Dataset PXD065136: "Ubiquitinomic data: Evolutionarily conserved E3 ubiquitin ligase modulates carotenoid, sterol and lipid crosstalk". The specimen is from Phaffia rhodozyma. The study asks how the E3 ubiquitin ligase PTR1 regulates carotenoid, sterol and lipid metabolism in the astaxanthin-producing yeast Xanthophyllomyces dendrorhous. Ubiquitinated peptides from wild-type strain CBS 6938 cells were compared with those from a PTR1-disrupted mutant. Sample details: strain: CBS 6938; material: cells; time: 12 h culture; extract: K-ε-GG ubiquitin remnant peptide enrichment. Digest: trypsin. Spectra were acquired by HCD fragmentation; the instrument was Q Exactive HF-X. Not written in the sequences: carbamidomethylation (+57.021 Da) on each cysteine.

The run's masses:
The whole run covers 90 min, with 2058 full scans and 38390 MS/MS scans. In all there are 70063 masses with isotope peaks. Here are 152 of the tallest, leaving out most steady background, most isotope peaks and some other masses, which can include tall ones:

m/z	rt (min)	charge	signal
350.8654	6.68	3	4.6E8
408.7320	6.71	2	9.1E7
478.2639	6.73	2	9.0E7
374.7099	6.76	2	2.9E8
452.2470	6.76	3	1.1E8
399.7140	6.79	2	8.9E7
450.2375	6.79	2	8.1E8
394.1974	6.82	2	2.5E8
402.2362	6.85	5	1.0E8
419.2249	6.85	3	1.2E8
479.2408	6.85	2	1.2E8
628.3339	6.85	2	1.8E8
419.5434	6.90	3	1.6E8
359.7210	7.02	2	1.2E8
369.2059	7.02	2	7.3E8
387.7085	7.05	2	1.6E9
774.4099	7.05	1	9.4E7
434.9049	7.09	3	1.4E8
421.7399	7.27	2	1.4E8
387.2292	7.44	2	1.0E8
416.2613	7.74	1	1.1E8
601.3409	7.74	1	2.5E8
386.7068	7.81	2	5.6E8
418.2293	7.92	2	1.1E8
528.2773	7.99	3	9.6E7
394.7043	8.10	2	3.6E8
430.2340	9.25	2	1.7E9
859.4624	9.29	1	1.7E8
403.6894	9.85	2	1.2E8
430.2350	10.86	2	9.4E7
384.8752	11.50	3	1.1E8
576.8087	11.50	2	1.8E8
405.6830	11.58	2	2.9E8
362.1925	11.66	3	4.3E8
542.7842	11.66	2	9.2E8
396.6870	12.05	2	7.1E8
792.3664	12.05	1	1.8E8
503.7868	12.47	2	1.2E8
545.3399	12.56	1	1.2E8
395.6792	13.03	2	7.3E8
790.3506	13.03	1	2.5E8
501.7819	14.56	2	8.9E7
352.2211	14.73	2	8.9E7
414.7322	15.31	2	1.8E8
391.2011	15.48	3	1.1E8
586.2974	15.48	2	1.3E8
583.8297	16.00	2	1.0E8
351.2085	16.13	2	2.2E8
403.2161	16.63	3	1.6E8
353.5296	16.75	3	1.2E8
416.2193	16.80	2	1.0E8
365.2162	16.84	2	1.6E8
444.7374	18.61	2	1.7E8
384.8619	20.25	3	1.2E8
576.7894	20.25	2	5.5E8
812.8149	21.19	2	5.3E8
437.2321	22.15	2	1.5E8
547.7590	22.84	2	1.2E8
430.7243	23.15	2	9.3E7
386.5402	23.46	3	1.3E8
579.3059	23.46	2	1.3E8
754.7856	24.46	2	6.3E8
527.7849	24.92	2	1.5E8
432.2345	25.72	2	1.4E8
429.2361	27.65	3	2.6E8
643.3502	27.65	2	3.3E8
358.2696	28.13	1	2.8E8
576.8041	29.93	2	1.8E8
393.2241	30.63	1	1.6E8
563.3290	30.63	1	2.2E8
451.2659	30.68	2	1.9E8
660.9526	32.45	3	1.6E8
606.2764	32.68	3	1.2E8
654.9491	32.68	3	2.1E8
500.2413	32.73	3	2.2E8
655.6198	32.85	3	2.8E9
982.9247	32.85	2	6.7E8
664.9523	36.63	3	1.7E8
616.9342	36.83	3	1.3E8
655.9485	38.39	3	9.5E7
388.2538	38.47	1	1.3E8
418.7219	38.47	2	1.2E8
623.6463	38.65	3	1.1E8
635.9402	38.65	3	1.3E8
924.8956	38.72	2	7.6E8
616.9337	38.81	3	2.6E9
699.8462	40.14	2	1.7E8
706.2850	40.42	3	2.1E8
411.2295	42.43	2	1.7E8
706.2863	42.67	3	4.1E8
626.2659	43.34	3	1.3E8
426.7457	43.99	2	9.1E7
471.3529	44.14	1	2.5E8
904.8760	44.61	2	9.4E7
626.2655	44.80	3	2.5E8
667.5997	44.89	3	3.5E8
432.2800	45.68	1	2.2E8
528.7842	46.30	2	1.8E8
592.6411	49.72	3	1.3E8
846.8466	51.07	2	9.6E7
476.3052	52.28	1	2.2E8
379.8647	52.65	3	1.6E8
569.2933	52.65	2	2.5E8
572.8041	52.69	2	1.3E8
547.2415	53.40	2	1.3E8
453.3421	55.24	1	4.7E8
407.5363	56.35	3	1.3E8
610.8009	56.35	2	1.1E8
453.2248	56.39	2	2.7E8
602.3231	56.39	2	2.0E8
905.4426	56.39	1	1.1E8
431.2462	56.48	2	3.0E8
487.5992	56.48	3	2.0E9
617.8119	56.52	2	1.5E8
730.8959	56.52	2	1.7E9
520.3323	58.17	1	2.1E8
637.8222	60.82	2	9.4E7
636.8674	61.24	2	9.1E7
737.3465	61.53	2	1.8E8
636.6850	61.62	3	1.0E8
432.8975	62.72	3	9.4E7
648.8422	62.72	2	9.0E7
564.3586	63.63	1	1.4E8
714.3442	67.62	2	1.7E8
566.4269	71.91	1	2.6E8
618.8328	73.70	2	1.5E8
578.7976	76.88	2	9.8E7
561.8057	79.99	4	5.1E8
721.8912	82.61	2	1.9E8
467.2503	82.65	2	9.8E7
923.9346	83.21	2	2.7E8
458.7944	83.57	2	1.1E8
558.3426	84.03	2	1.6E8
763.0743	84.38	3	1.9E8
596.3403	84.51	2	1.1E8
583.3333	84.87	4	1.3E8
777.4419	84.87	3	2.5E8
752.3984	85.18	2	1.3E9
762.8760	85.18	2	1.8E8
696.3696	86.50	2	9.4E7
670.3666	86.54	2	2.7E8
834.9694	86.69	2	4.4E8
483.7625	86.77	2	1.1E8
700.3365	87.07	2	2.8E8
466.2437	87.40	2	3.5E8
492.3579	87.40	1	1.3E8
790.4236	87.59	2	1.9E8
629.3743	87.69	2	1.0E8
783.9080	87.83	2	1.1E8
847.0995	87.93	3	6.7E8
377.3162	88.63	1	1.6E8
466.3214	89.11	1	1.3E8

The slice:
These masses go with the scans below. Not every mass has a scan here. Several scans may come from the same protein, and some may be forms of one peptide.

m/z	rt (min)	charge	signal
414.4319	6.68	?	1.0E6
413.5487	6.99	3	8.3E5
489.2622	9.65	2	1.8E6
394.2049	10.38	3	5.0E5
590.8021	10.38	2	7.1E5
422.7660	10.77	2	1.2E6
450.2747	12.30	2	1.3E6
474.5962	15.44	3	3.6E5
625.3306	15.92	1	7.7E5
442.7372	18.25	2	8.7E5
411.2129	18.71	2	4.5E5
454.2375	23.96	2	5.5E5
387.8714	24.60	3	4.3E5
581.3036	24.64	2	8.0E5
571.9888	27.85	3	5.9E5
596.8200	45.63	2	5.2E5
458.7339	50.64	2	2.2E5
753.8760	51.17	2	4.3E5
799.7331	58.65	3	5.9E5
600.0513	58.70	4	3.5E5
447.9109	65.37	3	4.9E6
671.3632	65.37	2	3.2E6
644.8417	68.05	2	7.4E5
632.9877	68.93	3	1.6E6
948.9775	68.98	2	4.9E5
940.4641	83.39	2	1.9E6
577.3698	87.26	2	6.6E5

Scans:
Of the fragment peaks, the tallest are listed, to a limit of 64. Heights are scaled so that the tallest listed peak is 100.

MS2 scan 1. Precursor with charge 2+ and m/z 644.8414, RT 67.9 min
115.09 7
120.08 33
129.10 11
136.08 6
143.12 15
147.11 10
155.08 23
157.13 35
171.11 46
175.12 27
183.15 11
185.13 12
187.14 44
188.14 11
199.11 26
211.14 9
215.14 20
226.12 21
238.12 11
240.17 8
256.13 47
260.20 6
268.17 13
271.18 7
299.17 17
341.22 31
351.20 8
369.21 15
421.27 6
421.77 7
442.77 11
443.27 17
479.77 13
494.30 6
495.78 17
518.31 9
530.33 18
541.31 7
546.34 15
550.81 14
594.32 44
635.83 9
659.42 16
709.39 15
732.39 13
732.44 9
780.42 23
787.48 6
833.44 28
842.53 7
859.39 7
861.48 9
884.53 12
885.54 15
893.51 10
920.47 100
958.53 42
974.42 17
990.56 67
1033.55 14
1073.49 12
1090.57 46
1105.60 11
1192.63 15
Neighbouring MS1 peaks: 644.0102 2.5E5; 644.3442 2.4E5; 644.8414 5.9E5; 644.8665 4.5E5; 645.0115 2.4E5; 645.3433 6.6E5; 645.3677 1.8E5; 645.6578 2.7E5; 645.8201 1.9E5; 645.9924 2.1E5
Rank 1: TPGISTSDLLER - secure
What each peak is: a_2 = 171.11; y_1 = 175.12; b_2 = 199.11; b_3-H2O = 238.12; b_3 = 256.13; int(PGI) = 268.17; a_4 = 341.22; b_4-H2O = 351.20; b_4 = 369.21; y_4 = 530.33; y_11(2+) = 594.32; precursor-H2O(2+) = 635.83; y_6 = 732.39; y_7 = 833.44; y_8 = 920.47; y_9 = 1033.55; y_10 = 1090.57
Probable co-eluting peptide: LGQPLASQSFIK, 2+, precursor 644.87. Ions: y_1 = 147.11; y_2 = 260.20; b_3 = 299.17; y_4 = 494.30; y_6 = 709.39; y_7 = 780.42; y_8 = 893.51; y_9 = 990.56

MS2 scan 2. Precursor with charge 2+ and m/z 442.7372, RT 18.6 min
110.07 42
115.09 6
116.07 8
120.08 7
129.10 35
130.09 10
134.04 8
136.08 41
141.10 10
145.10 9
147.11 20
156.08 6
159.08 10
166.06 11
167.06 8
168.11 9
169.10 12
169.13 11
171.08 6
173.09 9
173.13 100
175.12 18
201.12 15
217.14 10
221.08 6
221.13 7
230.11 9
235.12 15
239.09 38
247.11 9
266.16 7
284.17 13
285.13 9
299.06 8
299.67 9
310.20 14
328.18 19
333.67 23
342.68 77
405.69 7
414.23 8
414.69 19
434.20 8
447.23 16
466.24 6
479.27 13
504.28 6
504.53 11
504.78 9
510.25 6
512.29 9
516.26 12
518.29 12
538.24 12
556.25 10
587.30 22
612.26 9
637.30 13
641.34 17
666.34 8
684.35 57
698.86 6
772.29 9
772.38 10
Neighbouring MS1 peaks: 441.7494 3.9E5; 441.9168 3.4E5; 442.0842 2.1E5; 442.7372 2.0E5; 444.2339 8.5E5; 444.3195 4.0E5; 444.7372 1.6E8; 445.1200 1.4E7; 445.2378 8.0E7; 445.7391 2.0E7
Rank 1: SLPAMTHK - secure
What each peak is: Imm-H = 110.07; y_1-H2O = 129.10; y_1-NH3 = 130.09; y_1 = 147.11; a_2 = 173.13; b_2 = 201.12; y_2-H2O = 266.16; y_2 = 284.17; y_6-H2O(2+) = 333.67; y_6(2+) = 342.68; y_4 = 516.26; int(PAMTH) = 538.24; y_5 = 587.30; y_6-H2O = 666.34; y_6 = 684.35

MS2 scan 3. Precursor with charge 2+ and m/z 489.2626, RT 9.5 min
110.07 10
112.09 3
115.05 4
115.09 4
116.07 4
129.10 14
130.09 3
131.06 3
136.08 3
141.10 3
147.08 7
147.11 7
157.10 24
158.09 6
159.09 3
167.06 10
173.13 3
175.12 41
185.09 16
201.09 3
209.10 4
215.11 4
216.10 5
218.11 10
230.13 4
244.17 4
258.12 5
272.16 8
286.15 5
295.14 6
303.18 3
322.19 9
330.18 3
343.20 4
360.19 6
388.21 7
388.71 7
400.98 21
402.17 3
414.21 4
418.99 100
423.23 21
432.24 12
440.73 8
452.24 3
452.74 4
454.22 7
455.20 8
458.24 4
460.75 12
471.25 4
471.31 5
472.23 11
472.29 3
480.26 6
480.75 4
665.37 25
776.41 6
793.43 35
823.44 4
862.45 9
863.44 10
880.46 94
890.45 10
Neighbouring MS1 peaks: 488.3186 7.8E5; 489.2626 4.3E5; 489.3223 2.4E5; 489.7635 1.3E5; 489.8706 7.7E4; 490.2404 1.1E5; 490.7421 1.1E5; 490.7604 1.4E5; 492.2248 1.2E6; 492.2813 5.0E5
Rank 1: PSQK[GG]TFR - secure
What each peak is: Imm-R-NH3 = 112.09; a_2 = 157.10; y_1-NH3 = 158.09; y_1 = 175.12; b_2 = 185.09; int(SQ) = 216.10; b_3-H2O = 295.14; y_2 = 322.19; y_5-H2O(2+) = 388.21; y_5-NH3(2+) = 388.71; y_3 = 423.23; y_6(2+) = 440.73; int(SQK[GG]) = 458.24; precursor-H2O(2+) = 480.26; precursor-NH3(2+) = 480.75; y_4 = 665.37; y_5-NH3 = 776.41; y_5 = 793.43; y_6-H2O = 862.45; y_6-NH3 = 863.44; y_6 = 880.46

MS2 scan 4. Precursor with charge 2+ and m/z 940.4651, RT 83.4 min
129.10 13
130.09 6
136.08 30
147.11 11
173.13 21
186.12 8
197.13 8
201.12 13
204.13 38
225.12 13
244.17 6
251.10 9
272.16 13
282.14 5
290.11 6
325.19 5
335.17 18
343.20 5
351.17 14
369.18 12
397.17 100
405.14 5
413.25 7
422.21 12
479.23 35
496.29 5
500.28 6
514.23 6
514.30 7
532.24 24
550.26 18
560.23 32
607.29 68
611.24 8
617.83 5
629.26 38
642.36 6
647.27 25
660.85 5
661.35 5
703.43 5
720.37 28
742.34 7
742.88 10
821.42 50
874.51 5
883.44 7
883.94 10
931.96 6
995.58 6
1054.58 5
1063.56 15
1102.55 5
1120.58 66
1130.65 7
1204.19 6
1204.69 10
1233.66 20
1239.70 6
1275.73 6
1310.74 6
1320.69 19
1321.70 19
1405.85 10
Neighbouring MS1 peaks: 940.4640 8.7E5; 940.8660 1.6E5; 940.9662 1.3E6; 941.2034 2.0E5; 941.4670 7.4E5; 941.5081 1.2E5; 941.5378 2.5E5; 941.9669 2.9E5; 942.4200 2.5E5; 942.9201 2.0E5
Rank 1: [Gln->pyro-Glu]-QIGDYSLGK[GG]TLGAGSMGK - secure
What each peak is: y_1-H2O = 129.10; y_1-NH3 = 130.09; Imm-Y = 136.08; y_1 = 147.11; int(SL-CO) = 173.13; y_2-H2O = 186.12; a_2 = 197.13; int(SL) = 201.12; y_2 = 204.13; b_2 = 225.12; int(YS) = 251.10; int(TLG) = 272.16; b_3 = 282.14; y_3 = 335.17; int(TLGA) = 343.20; a_4 = 369.18; b_4 = 397.17; int(LGK[GG]) = 413.25; y_4 = 422.21; y_5 = 479.23; int(SLGK[GG]) = 500.28; int(LGK[GG]T) = 514.30; a_5 = 532.24; y_6 = 550.26; b_5 = 560.23; y_7 = 607.29; b_6-H2O = 629.26; b_6 = 647.27; y_13(2+) = 660.85; y_13(2+) M+1 = 661.35; y_8 = 720.37; b_7-H2O = 742.34; y_9 = 821.42; precursor-NH3(2+) = 931.96; y_10 = 1063.56; y_11 = 1120.58; y_12 = 1233.66; y_13 = 1320.69; y_13 M+1 = 1321.70

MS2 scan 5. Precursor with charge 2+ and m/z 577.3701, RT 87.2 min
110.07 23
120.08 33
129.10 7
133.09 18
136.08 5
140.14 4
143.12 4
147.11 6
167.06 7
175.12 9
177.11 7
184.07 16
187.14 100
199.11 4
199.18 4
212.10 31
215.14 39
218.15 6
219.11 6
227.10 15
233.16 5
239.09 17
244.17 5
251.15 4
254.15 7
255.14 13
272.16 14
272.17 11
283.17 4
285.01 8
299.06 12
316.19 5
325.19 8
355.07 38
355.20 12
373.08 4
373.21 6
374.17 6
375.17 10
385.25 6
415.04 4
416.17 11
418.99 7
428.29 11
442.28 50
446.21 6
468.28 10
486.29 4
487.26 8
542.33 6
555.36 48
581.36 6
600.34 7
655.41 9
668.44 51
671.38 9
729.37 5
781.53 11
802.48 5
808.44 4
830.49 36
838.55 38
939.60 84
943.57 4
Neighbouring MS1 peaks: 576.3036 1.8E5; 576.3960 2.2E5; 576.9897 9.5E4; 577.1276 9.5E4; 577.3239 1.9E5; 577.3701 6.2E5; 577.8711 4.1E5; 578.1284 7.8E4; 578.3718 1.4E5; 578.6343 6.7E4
Rank 1: TLTGLLIGLPR - secure
What each peak is: y_1 = 175.12; a_2 = 187.14; b_2 = 215.14; y_2-NH3 = 255.14; y_2 = 272.17; b_3 = 316.19; b_4-H2O = 355.20; b_4 = 373.21; y_4 = 442.28; b_5-H2O = 468.28; b_5 = 486.29; y_5 = 555.36; b_6-H2O = 581.36; y_6 = 668.44; y_7 = 781.53; y_8 = 838.55; y_9 = 939.60

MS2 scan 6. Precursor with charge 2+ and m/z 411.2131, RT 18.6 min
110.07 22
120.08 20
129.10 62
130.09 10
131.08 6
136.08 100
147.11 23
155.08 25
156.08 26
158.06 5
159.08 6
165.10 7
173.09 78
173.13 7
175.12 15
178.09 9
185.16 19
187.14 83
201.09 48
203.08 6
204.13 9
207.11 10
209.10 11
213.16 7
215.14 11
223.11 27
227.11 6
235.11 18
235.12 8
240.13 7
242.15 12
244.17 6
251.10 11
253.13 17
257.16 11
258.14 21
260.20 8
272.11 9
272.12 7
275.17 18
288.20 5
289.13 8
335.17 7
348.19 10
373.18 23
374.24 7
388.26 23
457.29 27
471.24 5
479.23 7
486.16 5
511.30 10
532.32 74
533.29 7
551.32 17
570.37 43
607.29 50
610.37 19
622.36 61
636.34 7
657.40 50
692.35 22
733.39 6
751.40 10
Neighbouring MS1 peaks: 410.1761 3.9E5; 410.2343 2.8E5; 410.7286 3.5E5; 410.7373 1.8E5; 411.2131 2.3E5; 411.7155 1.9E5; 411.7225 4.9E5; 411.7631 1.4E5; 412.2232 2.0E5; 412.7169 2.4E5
Against scan 4, the neutral mass is about 1058.50 Da lighter. Shared peaks include scan 4's y_1, y_2, y_3, y_5 and y_7.
Rank 1: TLGAGSMGK - secure
What each peak is: y_1-H2O = 129.10; y_1-NH3 = 130.09; y_1 = 147.11; a_2 = 187.14; y_2 = 204.13; b_2 = 215.14; a_3 = 244.17; y_3 = 335.17; y_5 = 479.23; y_7 = 607.29

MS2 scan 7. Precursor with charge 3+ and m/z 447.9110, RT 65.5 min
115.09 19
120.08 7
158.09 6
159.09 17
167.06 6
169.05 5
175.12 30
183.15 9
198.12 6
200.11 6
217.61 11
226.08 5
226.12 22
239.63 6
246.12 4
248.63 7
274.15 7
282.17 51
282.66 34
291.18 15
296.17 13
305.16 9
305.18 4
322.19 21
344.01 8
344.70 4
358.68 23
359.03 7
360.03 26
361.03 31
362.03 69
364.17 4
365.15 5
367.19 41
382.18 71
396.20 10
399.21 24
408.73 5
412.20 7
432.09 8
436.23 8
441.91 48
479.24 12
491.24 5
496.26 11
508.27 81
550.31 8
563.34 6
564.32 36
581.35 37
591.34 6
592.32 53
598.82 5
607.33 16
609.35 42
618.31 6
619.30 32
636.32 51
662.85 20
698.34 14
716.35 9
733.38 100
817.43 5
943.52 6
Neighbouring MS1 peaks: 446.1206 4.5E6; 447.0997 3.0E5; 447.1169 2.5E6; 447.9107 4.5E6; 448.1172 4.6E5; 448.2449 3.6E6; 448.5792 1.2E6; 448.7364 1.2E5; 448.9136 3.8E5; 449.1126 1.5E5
Rank 1: QNRPIPQWFR - secure
What each peak is: Imm-F = 120.08; y_1-NH3 = 158.09; Imm-W = 159.09; y_1 = 175.12; int(PQ-CO) = 198.12; b_3(2+) = 200.11; b_2-NH3 = 226.08; int(PQ) = 226.12; b_4-H2O(2+) = 239.63; y_3-NH3(2+) = 246.12; b_4(2+) = 248.63; b_5-H2O(2+) = 296.17; y_2-NH3 = 305.16; b_5(2+) = 305.18; y_2 = 322.19; b_6-H2O(2+) = 344.70; y_5-NH3(2+) = 358.68; y_5(2+) = 367.19; b_3-NH3 = 382.18; b_3 = 399.21; b_7-H2O(2+) = 408.73; int(PQW) = 412.20; precursor-H2O(3+) = 441.91; b_4-NH3 = 479.24; y_3-NH3 = 491.24; b_4 = 496.26; y_3 = 508.27; y_8(2+) = 550.31; a_5 = 581.35; b_5-H2O = 591.34; b_5-NH3 = 592.32; y_9-NH3(2+) = 598.82; y_9(2+) = 607.33; b_5 = 609.35; y_4-H2O = 618.31; y_4-NH3 = 619.30; y_4 = 636.32; y_5-NH3 = 716.35; y_5 = 733.38; b_7-NH3 = 817.43; y_7 = 943.52

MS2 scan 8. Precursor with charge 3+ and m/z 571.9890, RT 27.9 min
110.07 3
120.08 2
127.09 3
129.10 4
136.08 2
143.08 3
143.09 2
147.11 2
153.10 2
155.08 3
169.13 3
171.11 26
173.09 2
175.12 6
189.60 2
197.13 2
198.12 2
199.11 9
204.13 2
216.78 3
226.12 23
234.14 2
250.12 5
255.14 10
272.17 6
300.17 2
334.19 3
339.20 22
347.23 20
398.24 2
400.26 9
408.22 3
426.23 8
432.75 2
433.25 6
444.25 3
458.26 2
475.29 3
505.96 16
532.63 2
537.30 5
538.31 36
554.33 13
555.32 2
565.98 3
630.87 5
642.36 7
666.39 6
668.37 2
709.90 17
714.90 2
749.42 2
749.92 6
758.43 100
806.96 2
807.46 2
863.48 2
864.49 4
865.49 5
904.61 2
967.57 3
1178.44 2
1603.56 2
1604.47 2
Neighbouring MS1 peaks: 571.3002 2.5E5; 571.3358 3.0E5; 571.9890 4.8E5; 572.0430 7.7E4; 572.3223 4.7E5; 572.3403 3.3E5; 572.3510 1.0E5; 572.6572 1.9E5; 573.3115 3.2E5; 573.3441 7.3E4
Rank 1: TPPSAHRPLALQAQAR - probable
What each peak is: Imm-H = 110.07; a_2 = 171.11; y_1 = 175.12; b_2 = 199.11; y_14(3+) = 505.96; y_15(3+) = 538.31; precursor-H2O(3+) = 565.98; y_11(2+) = 630.87; y_12(2+) = 666.39; y_13(2+) = 709.90; y_14-H2O(2+) = 749.42; y_14-NH3(2+) = 749.92; y_14(2+) = 758.43; y_15(2+) = 806.96; y_15(2+) M+1 = 807.46; y_9 = 967.57

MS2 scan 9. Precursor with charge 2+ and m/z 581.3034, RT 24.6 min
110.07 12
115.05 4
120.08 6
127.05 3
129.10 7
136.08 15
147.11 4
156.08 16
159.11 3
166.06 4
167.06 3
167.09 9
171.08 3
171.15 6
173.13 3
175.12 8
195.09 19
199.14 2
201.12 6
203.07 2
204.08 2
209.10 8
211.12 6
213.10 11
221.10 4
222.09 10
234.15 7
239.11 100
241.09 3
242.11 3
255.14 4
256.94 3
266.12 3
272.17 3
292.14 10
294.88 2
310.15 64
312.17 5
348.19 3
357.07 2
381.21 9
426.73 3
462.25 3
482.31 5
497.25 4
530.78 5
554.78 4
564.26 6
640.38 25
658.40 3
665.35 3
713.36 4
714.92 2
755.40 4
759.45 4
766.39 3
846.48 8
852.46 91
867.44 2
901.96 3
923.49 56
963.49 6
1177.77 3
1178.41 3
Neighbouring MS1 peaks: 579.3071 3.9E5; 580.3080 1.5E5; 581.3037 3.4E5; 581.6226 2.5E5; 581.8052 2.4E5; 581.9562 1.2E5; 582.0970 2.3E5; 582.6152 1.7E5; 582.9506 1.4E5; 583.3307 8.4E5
Rank 1: THAPDGTPLPR - secure
What each peak is: Imm-H = 110.07; y_1 = 175.12; int(HA) = 209.10; a_2 = 211.12; b_2-H2O = 221.10; b_2 = 239.11; y_2-NH3 = 255.14; y_2 = 272.17; b_3-H2O = 292.14; b_3 = 310.15; y_8(2+) = 426.73; y_9(2+) = 462.25; y_4 = 482.31; y_10(2+) = 530.78; y_6 = 640.38; y_7 = 755.40; y_8 = 852.46; y_9 = 923.49

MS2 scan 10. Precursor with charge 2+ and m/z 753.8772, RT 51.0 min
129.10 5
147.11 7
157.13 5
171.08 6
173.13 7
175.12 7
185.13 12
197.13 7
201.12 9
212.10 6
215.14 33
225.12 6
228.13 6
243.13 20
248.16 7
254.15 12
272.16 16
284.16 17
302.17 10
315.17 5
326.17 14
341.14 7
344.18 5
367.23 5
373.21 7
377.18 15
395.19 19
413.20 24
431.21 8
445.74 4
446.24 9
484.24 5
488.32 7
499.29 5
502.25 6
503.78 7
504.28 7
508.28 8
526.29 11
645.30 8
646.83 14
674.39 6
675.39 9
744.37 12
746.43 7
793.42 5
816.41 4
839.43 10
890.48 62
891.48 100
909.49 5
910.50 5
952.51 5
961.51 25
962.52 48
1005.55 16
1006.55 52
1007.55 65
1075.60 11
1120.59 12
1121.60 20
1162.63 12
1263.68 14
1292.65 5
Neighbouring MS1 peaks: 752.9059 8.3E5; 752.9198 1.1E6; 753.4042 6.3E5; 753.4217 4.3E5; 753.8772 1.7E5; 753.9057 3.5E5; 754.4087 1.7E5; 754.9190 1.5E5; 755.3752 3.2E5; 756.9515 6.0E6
Rank 1: [Acetyl]-ATPNELGK[GG]YETK - probable
What each peak is: y_1-H2O = 129.10; y_1 = 147.11; y_2 = 248.16; a_3 = 284.16; y_10(2+) = 646.83; y_6 = 839.43; y_7 = 952.51; y_10 = 1292.65

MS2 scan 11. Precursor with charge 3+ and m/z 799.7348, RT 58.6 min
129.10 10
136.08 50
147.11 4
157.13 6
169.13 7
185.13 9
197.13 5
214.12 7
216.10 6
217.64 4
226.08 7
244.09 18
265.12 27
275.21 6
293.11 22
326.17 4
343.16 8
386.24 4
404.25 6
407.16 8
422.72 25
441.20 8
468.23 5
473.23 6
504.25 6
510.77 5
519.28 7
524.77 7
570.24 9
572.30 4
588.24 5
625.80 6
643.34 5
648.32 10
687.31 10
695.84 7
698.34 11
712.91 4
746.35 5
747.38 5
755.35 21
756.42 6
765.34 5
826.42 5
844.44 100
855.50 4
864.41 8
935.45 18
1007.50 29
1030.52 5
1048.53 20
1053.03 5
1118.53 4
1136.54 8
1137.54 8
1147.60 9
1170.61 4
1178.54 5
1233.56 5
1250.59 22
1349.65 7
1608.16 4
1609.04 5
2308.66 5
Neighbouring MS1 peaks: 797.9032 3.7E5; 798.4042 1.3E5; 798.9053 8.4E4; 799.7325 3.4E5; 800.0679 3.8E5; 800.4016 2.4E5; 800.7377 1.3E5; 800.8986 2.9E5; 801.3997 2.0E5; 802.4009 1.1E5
Rank 1: YETK[GG]EVALVNEYPVEDEKK - secure
What each peak is: y_1-H2O = 129.10; Imm-Y = 136.08; y_1 = 147.11; int(AL-CO) = 157.13; int(PV-CO) = 169.13; int(AL) = 185.13; int(PV) = 197.13; int(VN) = 214.12; int(NE-CO) = 216.10; int(NE-H2O) = 226.08; int(NE) = 244.09; a_2 = 265.12; y_2 = 275.21; b_2 = 293.11; int(PVE) = 326.17; int(VNE) = 343.16; y_3-H2O = 386.24; y_3 = 404.25; int(NEY) = 407.16; y_7(2+) = 422.72; int(PVED) = 441.20; b_7(2+) = 468.23; int(ETK[GG]) = 473.23; y_8(2+) = 504.25; y_4 = 519.28; b_8(2+) = 524.77; int(PVEDE) = 570.24; int(TK[GG]EV) = 572.30; y_10(2+) = 625.80; y_5 = 648.32; b_11(2+) = 695.84; int(PVEDEK) = 698.34; y_6 = 747.38; b_5 = 765.34; y_7-H2O = 826.42; y_7 = 844.44; b_6 = 864.41; b_7 = 935.45; y_8 = 1007.50; b_8-H2O = 1030.52; b_8 = 1048.53; y_17(2+) = 1053.03; y_9-H2O = 1118.53; y_9 = 1136.54; y_9 M+1 = 1137.54; b_9 = 1147.60; y_10-NH3 = 1233.56; y_10 = 1250.59; y_11 = 1349.65

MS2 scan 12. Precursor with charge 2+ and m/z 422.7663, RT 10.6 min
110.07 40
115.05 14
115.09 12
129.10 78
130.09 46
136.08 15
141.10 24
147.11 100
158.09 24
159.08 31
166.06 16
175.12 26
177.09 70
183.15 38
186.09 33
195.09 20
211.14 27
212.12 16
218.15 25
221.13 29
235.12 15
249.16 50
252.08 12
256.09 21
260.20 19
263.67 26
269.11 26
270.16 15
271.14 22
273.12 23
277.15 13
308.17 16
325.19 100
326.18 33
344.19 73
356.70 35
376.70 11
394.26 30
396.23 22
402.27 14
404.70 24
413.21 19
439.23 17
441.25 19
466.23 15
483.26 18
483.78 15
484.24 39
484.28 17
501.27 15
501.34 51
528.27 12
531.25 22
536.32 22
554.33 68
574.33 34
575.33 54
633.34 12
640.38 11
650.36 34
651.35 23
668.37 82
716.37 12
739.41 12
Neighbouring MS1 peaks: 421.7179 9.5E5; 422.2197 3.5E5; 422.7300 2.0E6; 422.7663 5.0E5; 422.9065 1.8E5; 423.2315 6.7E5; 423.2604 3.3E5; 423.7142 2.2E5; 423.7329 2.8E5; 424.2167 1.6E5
Rank 1: TK[GG]VALAK - secure
What each peak is: y_1-H2O = 129.10; y_1-NH3 = 130.09; y_1 = 147.11; y_2 = 218.15; b_2-H2O = 326.18; b_2 = 344.19; y_4 = 402.27; y_5 = 501.34

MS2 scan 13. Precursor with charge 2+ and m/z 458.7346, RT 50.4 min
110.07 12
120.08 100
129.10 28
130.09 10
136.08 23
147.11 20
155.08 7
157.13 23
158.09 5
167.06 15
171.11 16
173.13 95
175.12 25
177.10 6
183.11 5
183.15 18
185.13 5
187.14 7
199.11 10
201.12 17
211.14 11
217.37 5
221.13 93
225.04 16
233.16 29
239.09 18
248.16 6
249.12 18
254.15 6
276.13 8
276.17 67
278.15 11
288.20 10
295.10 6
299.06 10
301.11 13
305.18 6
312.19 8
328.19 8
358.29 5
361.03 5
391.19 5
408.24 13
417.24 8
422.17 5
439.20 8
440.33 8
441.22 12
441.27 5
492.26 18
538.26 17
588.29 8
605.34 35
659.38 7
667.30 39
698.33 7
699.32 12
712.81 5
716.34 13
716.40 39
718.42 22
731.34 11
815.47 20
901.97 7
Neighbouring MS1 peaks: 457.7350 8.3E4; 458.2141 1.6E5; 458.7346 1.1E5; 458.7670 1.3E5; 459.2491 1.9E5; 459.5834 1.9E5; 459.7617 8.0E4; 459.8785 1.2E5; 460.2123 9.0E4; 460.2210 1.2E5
Rank 1: TVQFYMK - secure
What each peak is: Imm-F = 120.08; y_1-H2O = 129.10; y_1-NH3 = 130.09; Imm-Y = 136.08; y_1 = 147.11; a_2 = 173.13; b_2-H2O = 183.11; b_2 = 201.12; y_2 = 278.15; int(QFY) = 439.20; y_3 = 441.22; int(VQFY) = 538.26; y_4 = 588.29; y_5-NH3 = 699.32; y_5 = 716.34

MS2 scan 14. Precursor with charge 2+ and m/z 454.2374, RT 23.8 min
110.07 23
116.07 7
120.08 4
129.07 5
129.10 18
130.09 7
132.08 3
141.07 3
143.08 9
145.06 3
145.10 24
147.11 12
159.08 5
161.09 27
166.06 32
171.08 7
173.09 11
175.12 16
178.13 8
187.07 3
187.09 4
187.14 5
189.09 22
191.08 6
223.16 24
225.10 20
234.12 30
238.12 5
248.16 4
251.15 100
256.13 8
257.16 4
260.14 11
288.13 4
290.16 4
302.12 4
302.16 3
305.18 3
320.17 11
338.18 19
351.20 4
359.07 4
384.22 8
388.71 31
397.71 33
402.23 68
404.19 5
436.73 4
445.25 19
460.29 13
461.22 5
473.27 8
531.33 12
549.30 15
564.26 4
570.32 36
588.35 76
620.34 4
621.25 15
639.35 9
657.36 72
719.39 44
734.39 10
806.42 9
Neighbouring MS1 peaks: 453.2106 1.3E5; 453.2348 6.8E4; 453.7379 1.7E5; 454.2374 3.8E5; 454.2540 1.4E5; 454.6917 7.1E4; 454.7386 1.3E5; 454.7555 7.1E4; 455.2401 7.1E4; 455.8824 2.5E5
Rank 1: TSMGASVVR - secure
What each peak is: a_2 = 161.09; b_2-H2O = 171.08; y_1 = 175.12; b_2 = 189.09; y_2-NH3 = 257.16; b_3-H2O = 302.12; y_4 = 460.29; y_5 = 531.33; y_6 = 588.35; y_7 = 719.39; y_8 = 806.42

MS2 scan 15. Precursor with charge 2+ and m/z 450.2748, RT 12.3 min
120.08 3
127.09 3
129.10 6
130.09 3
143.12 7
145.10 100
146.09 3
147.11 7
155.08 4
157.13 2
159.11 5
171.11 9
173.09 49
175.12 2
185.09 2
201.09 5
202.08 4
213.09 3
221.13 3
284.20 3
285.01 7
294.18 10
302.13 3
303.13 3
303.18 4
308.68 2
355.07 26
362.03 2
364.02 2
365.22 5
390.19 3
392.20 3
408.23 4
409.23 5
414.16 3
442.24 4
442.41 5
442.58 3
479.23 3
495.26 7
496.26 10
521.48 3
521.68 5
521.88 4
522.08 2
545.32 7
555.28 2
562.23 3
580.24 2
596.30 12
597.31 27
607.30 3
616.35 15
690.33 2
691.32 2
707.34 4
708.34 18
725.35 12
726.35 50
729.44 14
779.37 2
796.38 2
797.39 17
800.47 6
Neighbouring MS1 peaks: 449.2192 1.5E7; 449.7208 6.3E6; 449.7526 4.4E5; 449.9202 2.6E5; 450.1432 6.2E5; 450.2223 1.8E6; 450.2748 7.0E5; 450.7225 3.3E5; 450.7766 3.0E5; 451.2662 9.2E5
Rank 1: VALAK[GG]AGR - probable
What each peak is: a_2 = 143.12; b_2 = 171.11; y_1 = 175.12; b_3 = 284.20; y_3 = 303.18; y_5(2+) = 308.68; y_6(2+) = 365.22; y_4 = 545.32; y_5 = 616.35; y_6 = 729.44; y_7 = 800.47

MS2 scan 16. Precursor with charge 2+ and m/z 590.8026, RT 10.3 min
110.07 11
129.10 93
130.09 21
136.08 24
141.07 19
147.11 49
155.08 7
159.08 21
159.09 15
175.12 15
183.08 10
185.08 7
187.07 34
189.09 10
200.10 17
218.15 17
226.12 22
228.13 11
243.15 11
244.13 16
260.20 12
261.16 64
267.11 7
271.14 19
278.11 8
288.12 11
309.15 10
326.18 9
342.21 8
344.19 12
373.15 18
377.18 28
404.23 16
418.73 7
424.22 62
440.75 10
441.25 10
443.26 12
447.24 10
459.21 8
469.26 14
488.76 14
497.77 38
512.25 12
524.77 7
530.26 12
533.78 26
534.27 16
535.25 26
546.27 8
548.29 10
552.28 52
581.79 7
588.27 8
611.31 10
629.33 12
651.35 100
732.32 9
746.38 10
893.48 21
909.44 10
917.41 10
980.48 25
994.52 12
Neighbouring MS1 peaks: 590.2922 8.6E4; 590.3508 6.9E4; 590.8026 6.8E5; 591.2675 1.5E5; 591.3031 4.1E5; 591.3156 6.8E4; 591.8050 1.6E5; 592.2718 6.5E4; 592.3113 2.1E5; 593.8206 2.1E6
Rank 1: ADTK[GG]VQYNK - secure
What each peak is: y_1-H2O = 129.10; y_1-NH3 = 130.09; Imm-Y = 136.08; y_1 = 147.11; a_2 = 159.08; b_2 = 187.07; int(VQ) = 228.13; y_2-H2O = 243.15; y_2-NH3 = 244.13; y_2 = 261.16; int(YN) = 278.11; b_3 = 288.12; int(TK[GG]-H2O) = 326.18; int(K[GG]V) = 342.21; int(TK[GG]) = 344.19; y_3 = 424.22; int(TK[GG]V) = 443.26; y_6(2+) = 447.24; y_7-H2O(2+) = 488.76; y_7(2+) = 497.77; b_4-H2O = 512.25; b_4 = 530.26; y_4-H2O = 534.27; y_4-NH3 = 535.25; y_8-H2O(2+) = 546.27; y_4 = 552.28; precursor-H2O(2+) = 581.79; b_5-H2O = 611.31; b_5 = 629.33; y_5 = 651.35; y_6 = 893.48; y_7 = 994.52

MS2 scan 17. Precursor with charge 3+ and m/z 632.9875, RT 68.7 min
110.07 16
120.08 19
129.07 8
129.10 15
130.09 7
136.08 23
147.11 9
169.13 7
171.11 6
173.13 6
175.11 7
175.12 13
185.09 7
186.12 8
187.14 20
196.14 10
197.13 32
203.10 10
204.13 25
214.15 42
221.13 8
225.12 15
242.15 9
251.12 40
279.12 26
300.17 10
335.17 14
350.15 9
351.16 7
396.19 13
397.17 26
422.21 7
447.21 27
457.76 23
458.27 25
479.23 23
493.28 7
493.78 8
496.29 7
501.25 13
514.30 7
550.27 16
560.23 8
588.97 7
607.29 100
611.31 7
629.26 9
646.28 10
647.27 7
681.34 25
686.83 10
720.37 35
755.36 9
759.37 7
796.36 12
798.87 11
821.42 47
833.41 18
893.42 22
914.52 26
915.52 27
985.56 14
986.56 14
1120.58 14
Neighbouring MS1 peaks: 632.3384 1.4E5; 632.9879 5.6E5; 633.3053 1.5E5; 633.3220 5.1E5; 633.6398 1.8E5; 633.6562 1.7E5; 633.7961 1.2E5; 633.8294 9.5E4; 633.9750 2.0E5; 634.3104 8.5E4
Against scan 4, this peptide measures about 17.03 Da heavier. The peaks in common include that scan's y_3, y_4, y_5, y_6, y_7, y_8, y_9 and y_11. Shifted by that mass: that scan's b_2 to 242.15.
Rank 1: QIGDYSLGK[GG]TLGAGSMGK - secure
What each peak is: int(GA) = 129.07; y_1-H2O = 129.10; y_1-NH3 = 130.09; Imm-Y = 136.08; y_1 = 147.11; int(IG) = 171.11; y_2-H2O = 186.12; y_2 = 204.13; a_2 = 214.15; b_2-NH3 = 225.12; b_2 = 242.15; int(GK[GG]) = 300.17; y_3 = 335.17; b_4-H2O = 396.19; b_4-NH3 = 397.17; y_4 = 422.21; y_5 = 479.23; int(LGK[GG]T) = 514.30; y_6 = 550.27; b_5-NH3 = 560.23; y_7 = 607.29; b_6-H2O = 646.28; b_6-NH3 = 647.27; y_8 = 720.37; b_7-H2O = 759.37; y_9 = 821.42; y_11 = 1120.58

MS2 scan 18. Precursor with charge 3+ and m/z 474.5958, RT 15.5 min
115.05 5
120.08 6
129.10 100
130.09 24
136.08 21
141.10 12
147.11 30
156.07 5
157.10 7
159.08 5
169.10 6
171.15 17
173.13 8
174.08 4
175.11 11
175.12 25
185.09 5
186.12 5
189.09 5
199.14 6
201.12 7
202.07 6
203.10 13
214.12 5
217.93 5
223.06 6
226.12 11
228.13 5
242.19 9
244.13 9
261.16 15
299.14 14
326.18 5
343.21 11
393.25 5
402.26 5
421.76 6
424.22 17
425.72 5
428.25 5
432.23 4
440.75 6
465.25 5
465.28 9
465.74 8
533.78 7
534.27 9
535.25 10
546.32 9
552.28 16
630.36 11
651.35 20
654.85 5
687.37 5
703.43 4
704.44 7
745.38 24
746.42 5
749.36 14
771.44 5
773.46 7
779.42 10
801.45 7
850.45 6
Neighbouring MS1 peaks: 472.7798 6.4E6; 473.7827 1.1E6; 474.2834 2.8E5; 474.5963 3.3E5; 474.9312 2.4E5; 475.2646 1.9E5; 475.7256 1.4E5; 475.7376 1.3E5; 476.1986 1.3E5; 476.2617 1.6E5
Compared with scan 16, the neutral mass is about 241.17 Da heavier. Shared peaks include that scan's y_1, y_2, y_3, y_4 and y_5. Shifted by that mass: scan 16's b_2 to 428.25 (b_4 here), b_4 to 771.44 (b_6 here).
Rank 1: LKADTK[GG]VQYNK - probable; LK[GG]ADTKVQYNK - outside chance
What each peak is, assuming the first: y_1-H2O = 129.10; y_1-NH3 = 130.09; Imm-Y = 136.08; y_1 = 147.11; b_2 = 242.19; y_2-NH3 = 244.13; y_2 = 261.16; y_3 = 424.22; b_4 = 428.25; y_4-H2O = 534.27; y_4-NH3 = 535.25; y_4 = 552.28; y_5 = 651.35; y_10(2+) = 654.85; b_6 = 771.44

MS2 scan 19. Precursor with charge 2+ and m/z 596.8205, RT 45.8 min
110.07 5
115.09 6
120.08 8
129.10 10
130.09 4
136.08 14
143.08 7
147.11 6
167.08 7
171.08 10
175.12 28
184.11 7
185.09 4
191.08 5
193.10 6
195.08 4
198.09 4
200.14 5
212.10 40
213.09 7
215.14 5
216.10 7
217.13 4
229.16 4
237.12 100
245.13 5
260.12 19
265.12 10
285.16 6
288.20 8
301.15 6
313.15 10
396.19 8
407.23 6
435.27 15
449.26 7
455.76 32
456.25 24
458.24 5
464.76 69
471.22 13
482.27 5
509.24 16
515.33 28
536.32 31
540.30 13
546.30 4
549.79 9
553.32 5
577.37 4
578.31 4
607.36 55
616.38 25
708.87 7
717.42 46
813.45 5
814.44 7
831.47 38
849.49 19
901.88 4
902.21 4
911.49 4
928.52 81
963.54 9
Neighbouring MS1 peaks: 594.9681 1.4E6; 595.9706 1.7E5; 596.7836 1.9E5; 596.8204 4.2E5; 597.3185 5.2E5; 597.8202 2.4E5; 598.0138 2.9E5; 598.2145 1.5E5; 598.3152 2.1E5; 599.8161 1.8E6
Rank 1: TYPNTTGGIIR - secure
What each peak is: Imm-Y = 136.08; y_1 = 175.12; int(PN-CO) = 184.11; int(NT-H2O) = 198.09; int(PN) = 212.10; int(NT) = 216.10; a_2 = 237.12; int(TTG) = 260.12; b_2 = 265.12; y_2 = 288.20; int(PNT) = 313.15; y_8-H2O(2+) = 407.23; y_9-H2O(2+) = 455.76; y_9-NH3(2+) = 456.25; y_9(2+) = 464.76; int(PNTTG) = 471.22; y_5 = 515.33; y_10(2+) = 546.30; y_6 = 616.38; y_7 = 717.42; y_8-H2O = 813.45; y_8-NH3 = 814.44; y_8 = 831.47; y_9-NH3 = 911.49; y_9 = 928.52

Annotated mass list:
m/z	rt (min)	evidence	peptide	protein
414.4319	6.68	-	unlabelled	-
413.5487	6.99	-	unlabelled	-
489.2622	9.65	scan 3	PSQK[GG]TFR	Large ribosomal subunit protein eL39 (A0A0F7SG38)
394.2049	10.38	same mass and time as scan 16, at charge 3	ADTK[GG]VQYNK	Large ribosomal subunit protein eL39 (A0A0F7SG38)
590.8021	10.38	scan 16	ADTK[GG]VQYNK	Large ribosomal subunit protein eL39 (A0A0F7SG38)
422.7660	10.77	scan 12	TK[GG]VALAK	Large ribosomal subunit protein eL39 (A0A0F7SG38)
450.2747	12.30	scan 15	VALAK[GG]AGR	Large ribosomal subunit protein eL39 (A0A0F7SG38)
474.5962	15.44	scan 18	LKADTK[GG]VQYNK (site uncertain)	Large ribosomal subunit protein eL39 (A0A0F7SG38)
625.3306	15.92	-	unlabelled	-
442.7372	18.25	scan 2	SLPAMTHK	choline-phosphate cytidylyltransferase (A0A0F7SKM9)
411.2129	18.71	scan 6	TLGAGSMGK	non-specific serine/threonine protein kinase (A0A0F7SIZ0)
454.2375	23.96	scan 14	TSMGASVVR	non-specific serine/threonine protein kinase (A0A0F7SIZ0)
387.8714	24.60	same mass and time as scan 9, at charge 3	THAPDGTPLPR	non-specific serine/threonine protein kinase (A0A0F7SIZ0)
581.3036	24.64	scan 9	THAPDGTPLPR	non-specific serine/threonine protein kinase (A0A0F7SIZ0)
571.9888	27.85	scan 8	TPPSAHRPLALQAQAR	non-specific serine/threonine protein kinase (A0A0F7SIZ0)
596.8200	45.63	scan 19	TYPNTTGGIIR	Uncharacterized protein (A0A0F7SUC5)
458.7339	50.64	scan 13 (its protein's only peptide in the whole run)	TVQFYMK	Oxoprolinase (A0A0F7SQ79) (rests on one peptide)
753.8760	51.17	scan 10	[Acetyl]-ATPNELGK[GG]YETK	Opt oligopeptide transporter (A0A0F7SGX3)
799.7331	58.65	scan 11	YETK[GG]EVALVNEYPVEDEKK	Opt oligopeptide transporter (A0A0F7SGX3)
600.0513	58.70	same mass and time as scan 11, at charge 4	YETK[GG]EVALVNEYPVEDEKK	Opt oligopeptide transporter (A0A0F7SGX3)
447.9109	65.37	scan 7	QNRPIPQWFR	Large ribosomal subunit protein eL39 (A0A0F7SG38)
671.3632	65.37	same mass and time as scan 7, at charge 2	QNRPIPQWFR	Large ribosomal subunit protein eL39 (A0A0F7SG38)
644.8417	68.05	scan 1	TPGISTSDLLER	choline-phosphate cytidylyltransferase (A0A0F7SKM9)
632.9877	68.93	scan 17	QIGDYSLGK[GG]TLGAGSMGK	non-specific serine/threonine protein kinase (A0A0F7SIZ0)
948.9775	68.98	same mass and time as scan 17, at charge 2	QIGDYSLGK[GG]TLGAGSMGK	non-specific serine/threonine protein kinase (A0A0F7SIZ0)
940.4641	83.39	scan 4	[Gln->pyro-Glu]-QIGDYSLGK[GG]TLGAGSMGK	non-specific serine/threonine protein kinase (A0A0F7SIZ0)
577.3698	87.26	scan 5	TLTGLLIGLPR	Uncharacterized protein (A0A0F7SUC5)

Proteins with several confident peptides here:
- Scans 1 and 2: 2 peptides of choline-phosphate cytidylyltransferase (A0A0F7SKM9, Phaffia rhodozyma). These scans cover residues 247-254 and 321-332 of its 367 residues.
- Scans 3, 7, 12, 15, 16 and 18: 6 peptides of Large ribosomal subunit protein eL39 (A0A0F7SG38, Phaffia rhodozyma). These scans cover residues 30-67 of its 104 residues.
- Scans 4, 6, 8, 9, 14 and 17: 5 peptides of non-specific serine/threonine protein kinase (A0A0F7SIZ0, Phaffia rhodozyma). These scans cover residues 429-446, 467-493 and 1240-1248 of its 1570 residues.
- Scans 5 and 19: 2 peptides of Uncharacterized protein (A0A0F7SUC5, Phaffia rhodozyma). These scans cover residues 547-557 and 781-791 of its 1171 residues.
- Scans 10 and 11: 2 peptides of Opt oligopeptide transporter (A0A0F7SGX3, Phaffia rhodozyma). These scans cover residues 2-28 of its 888 residues.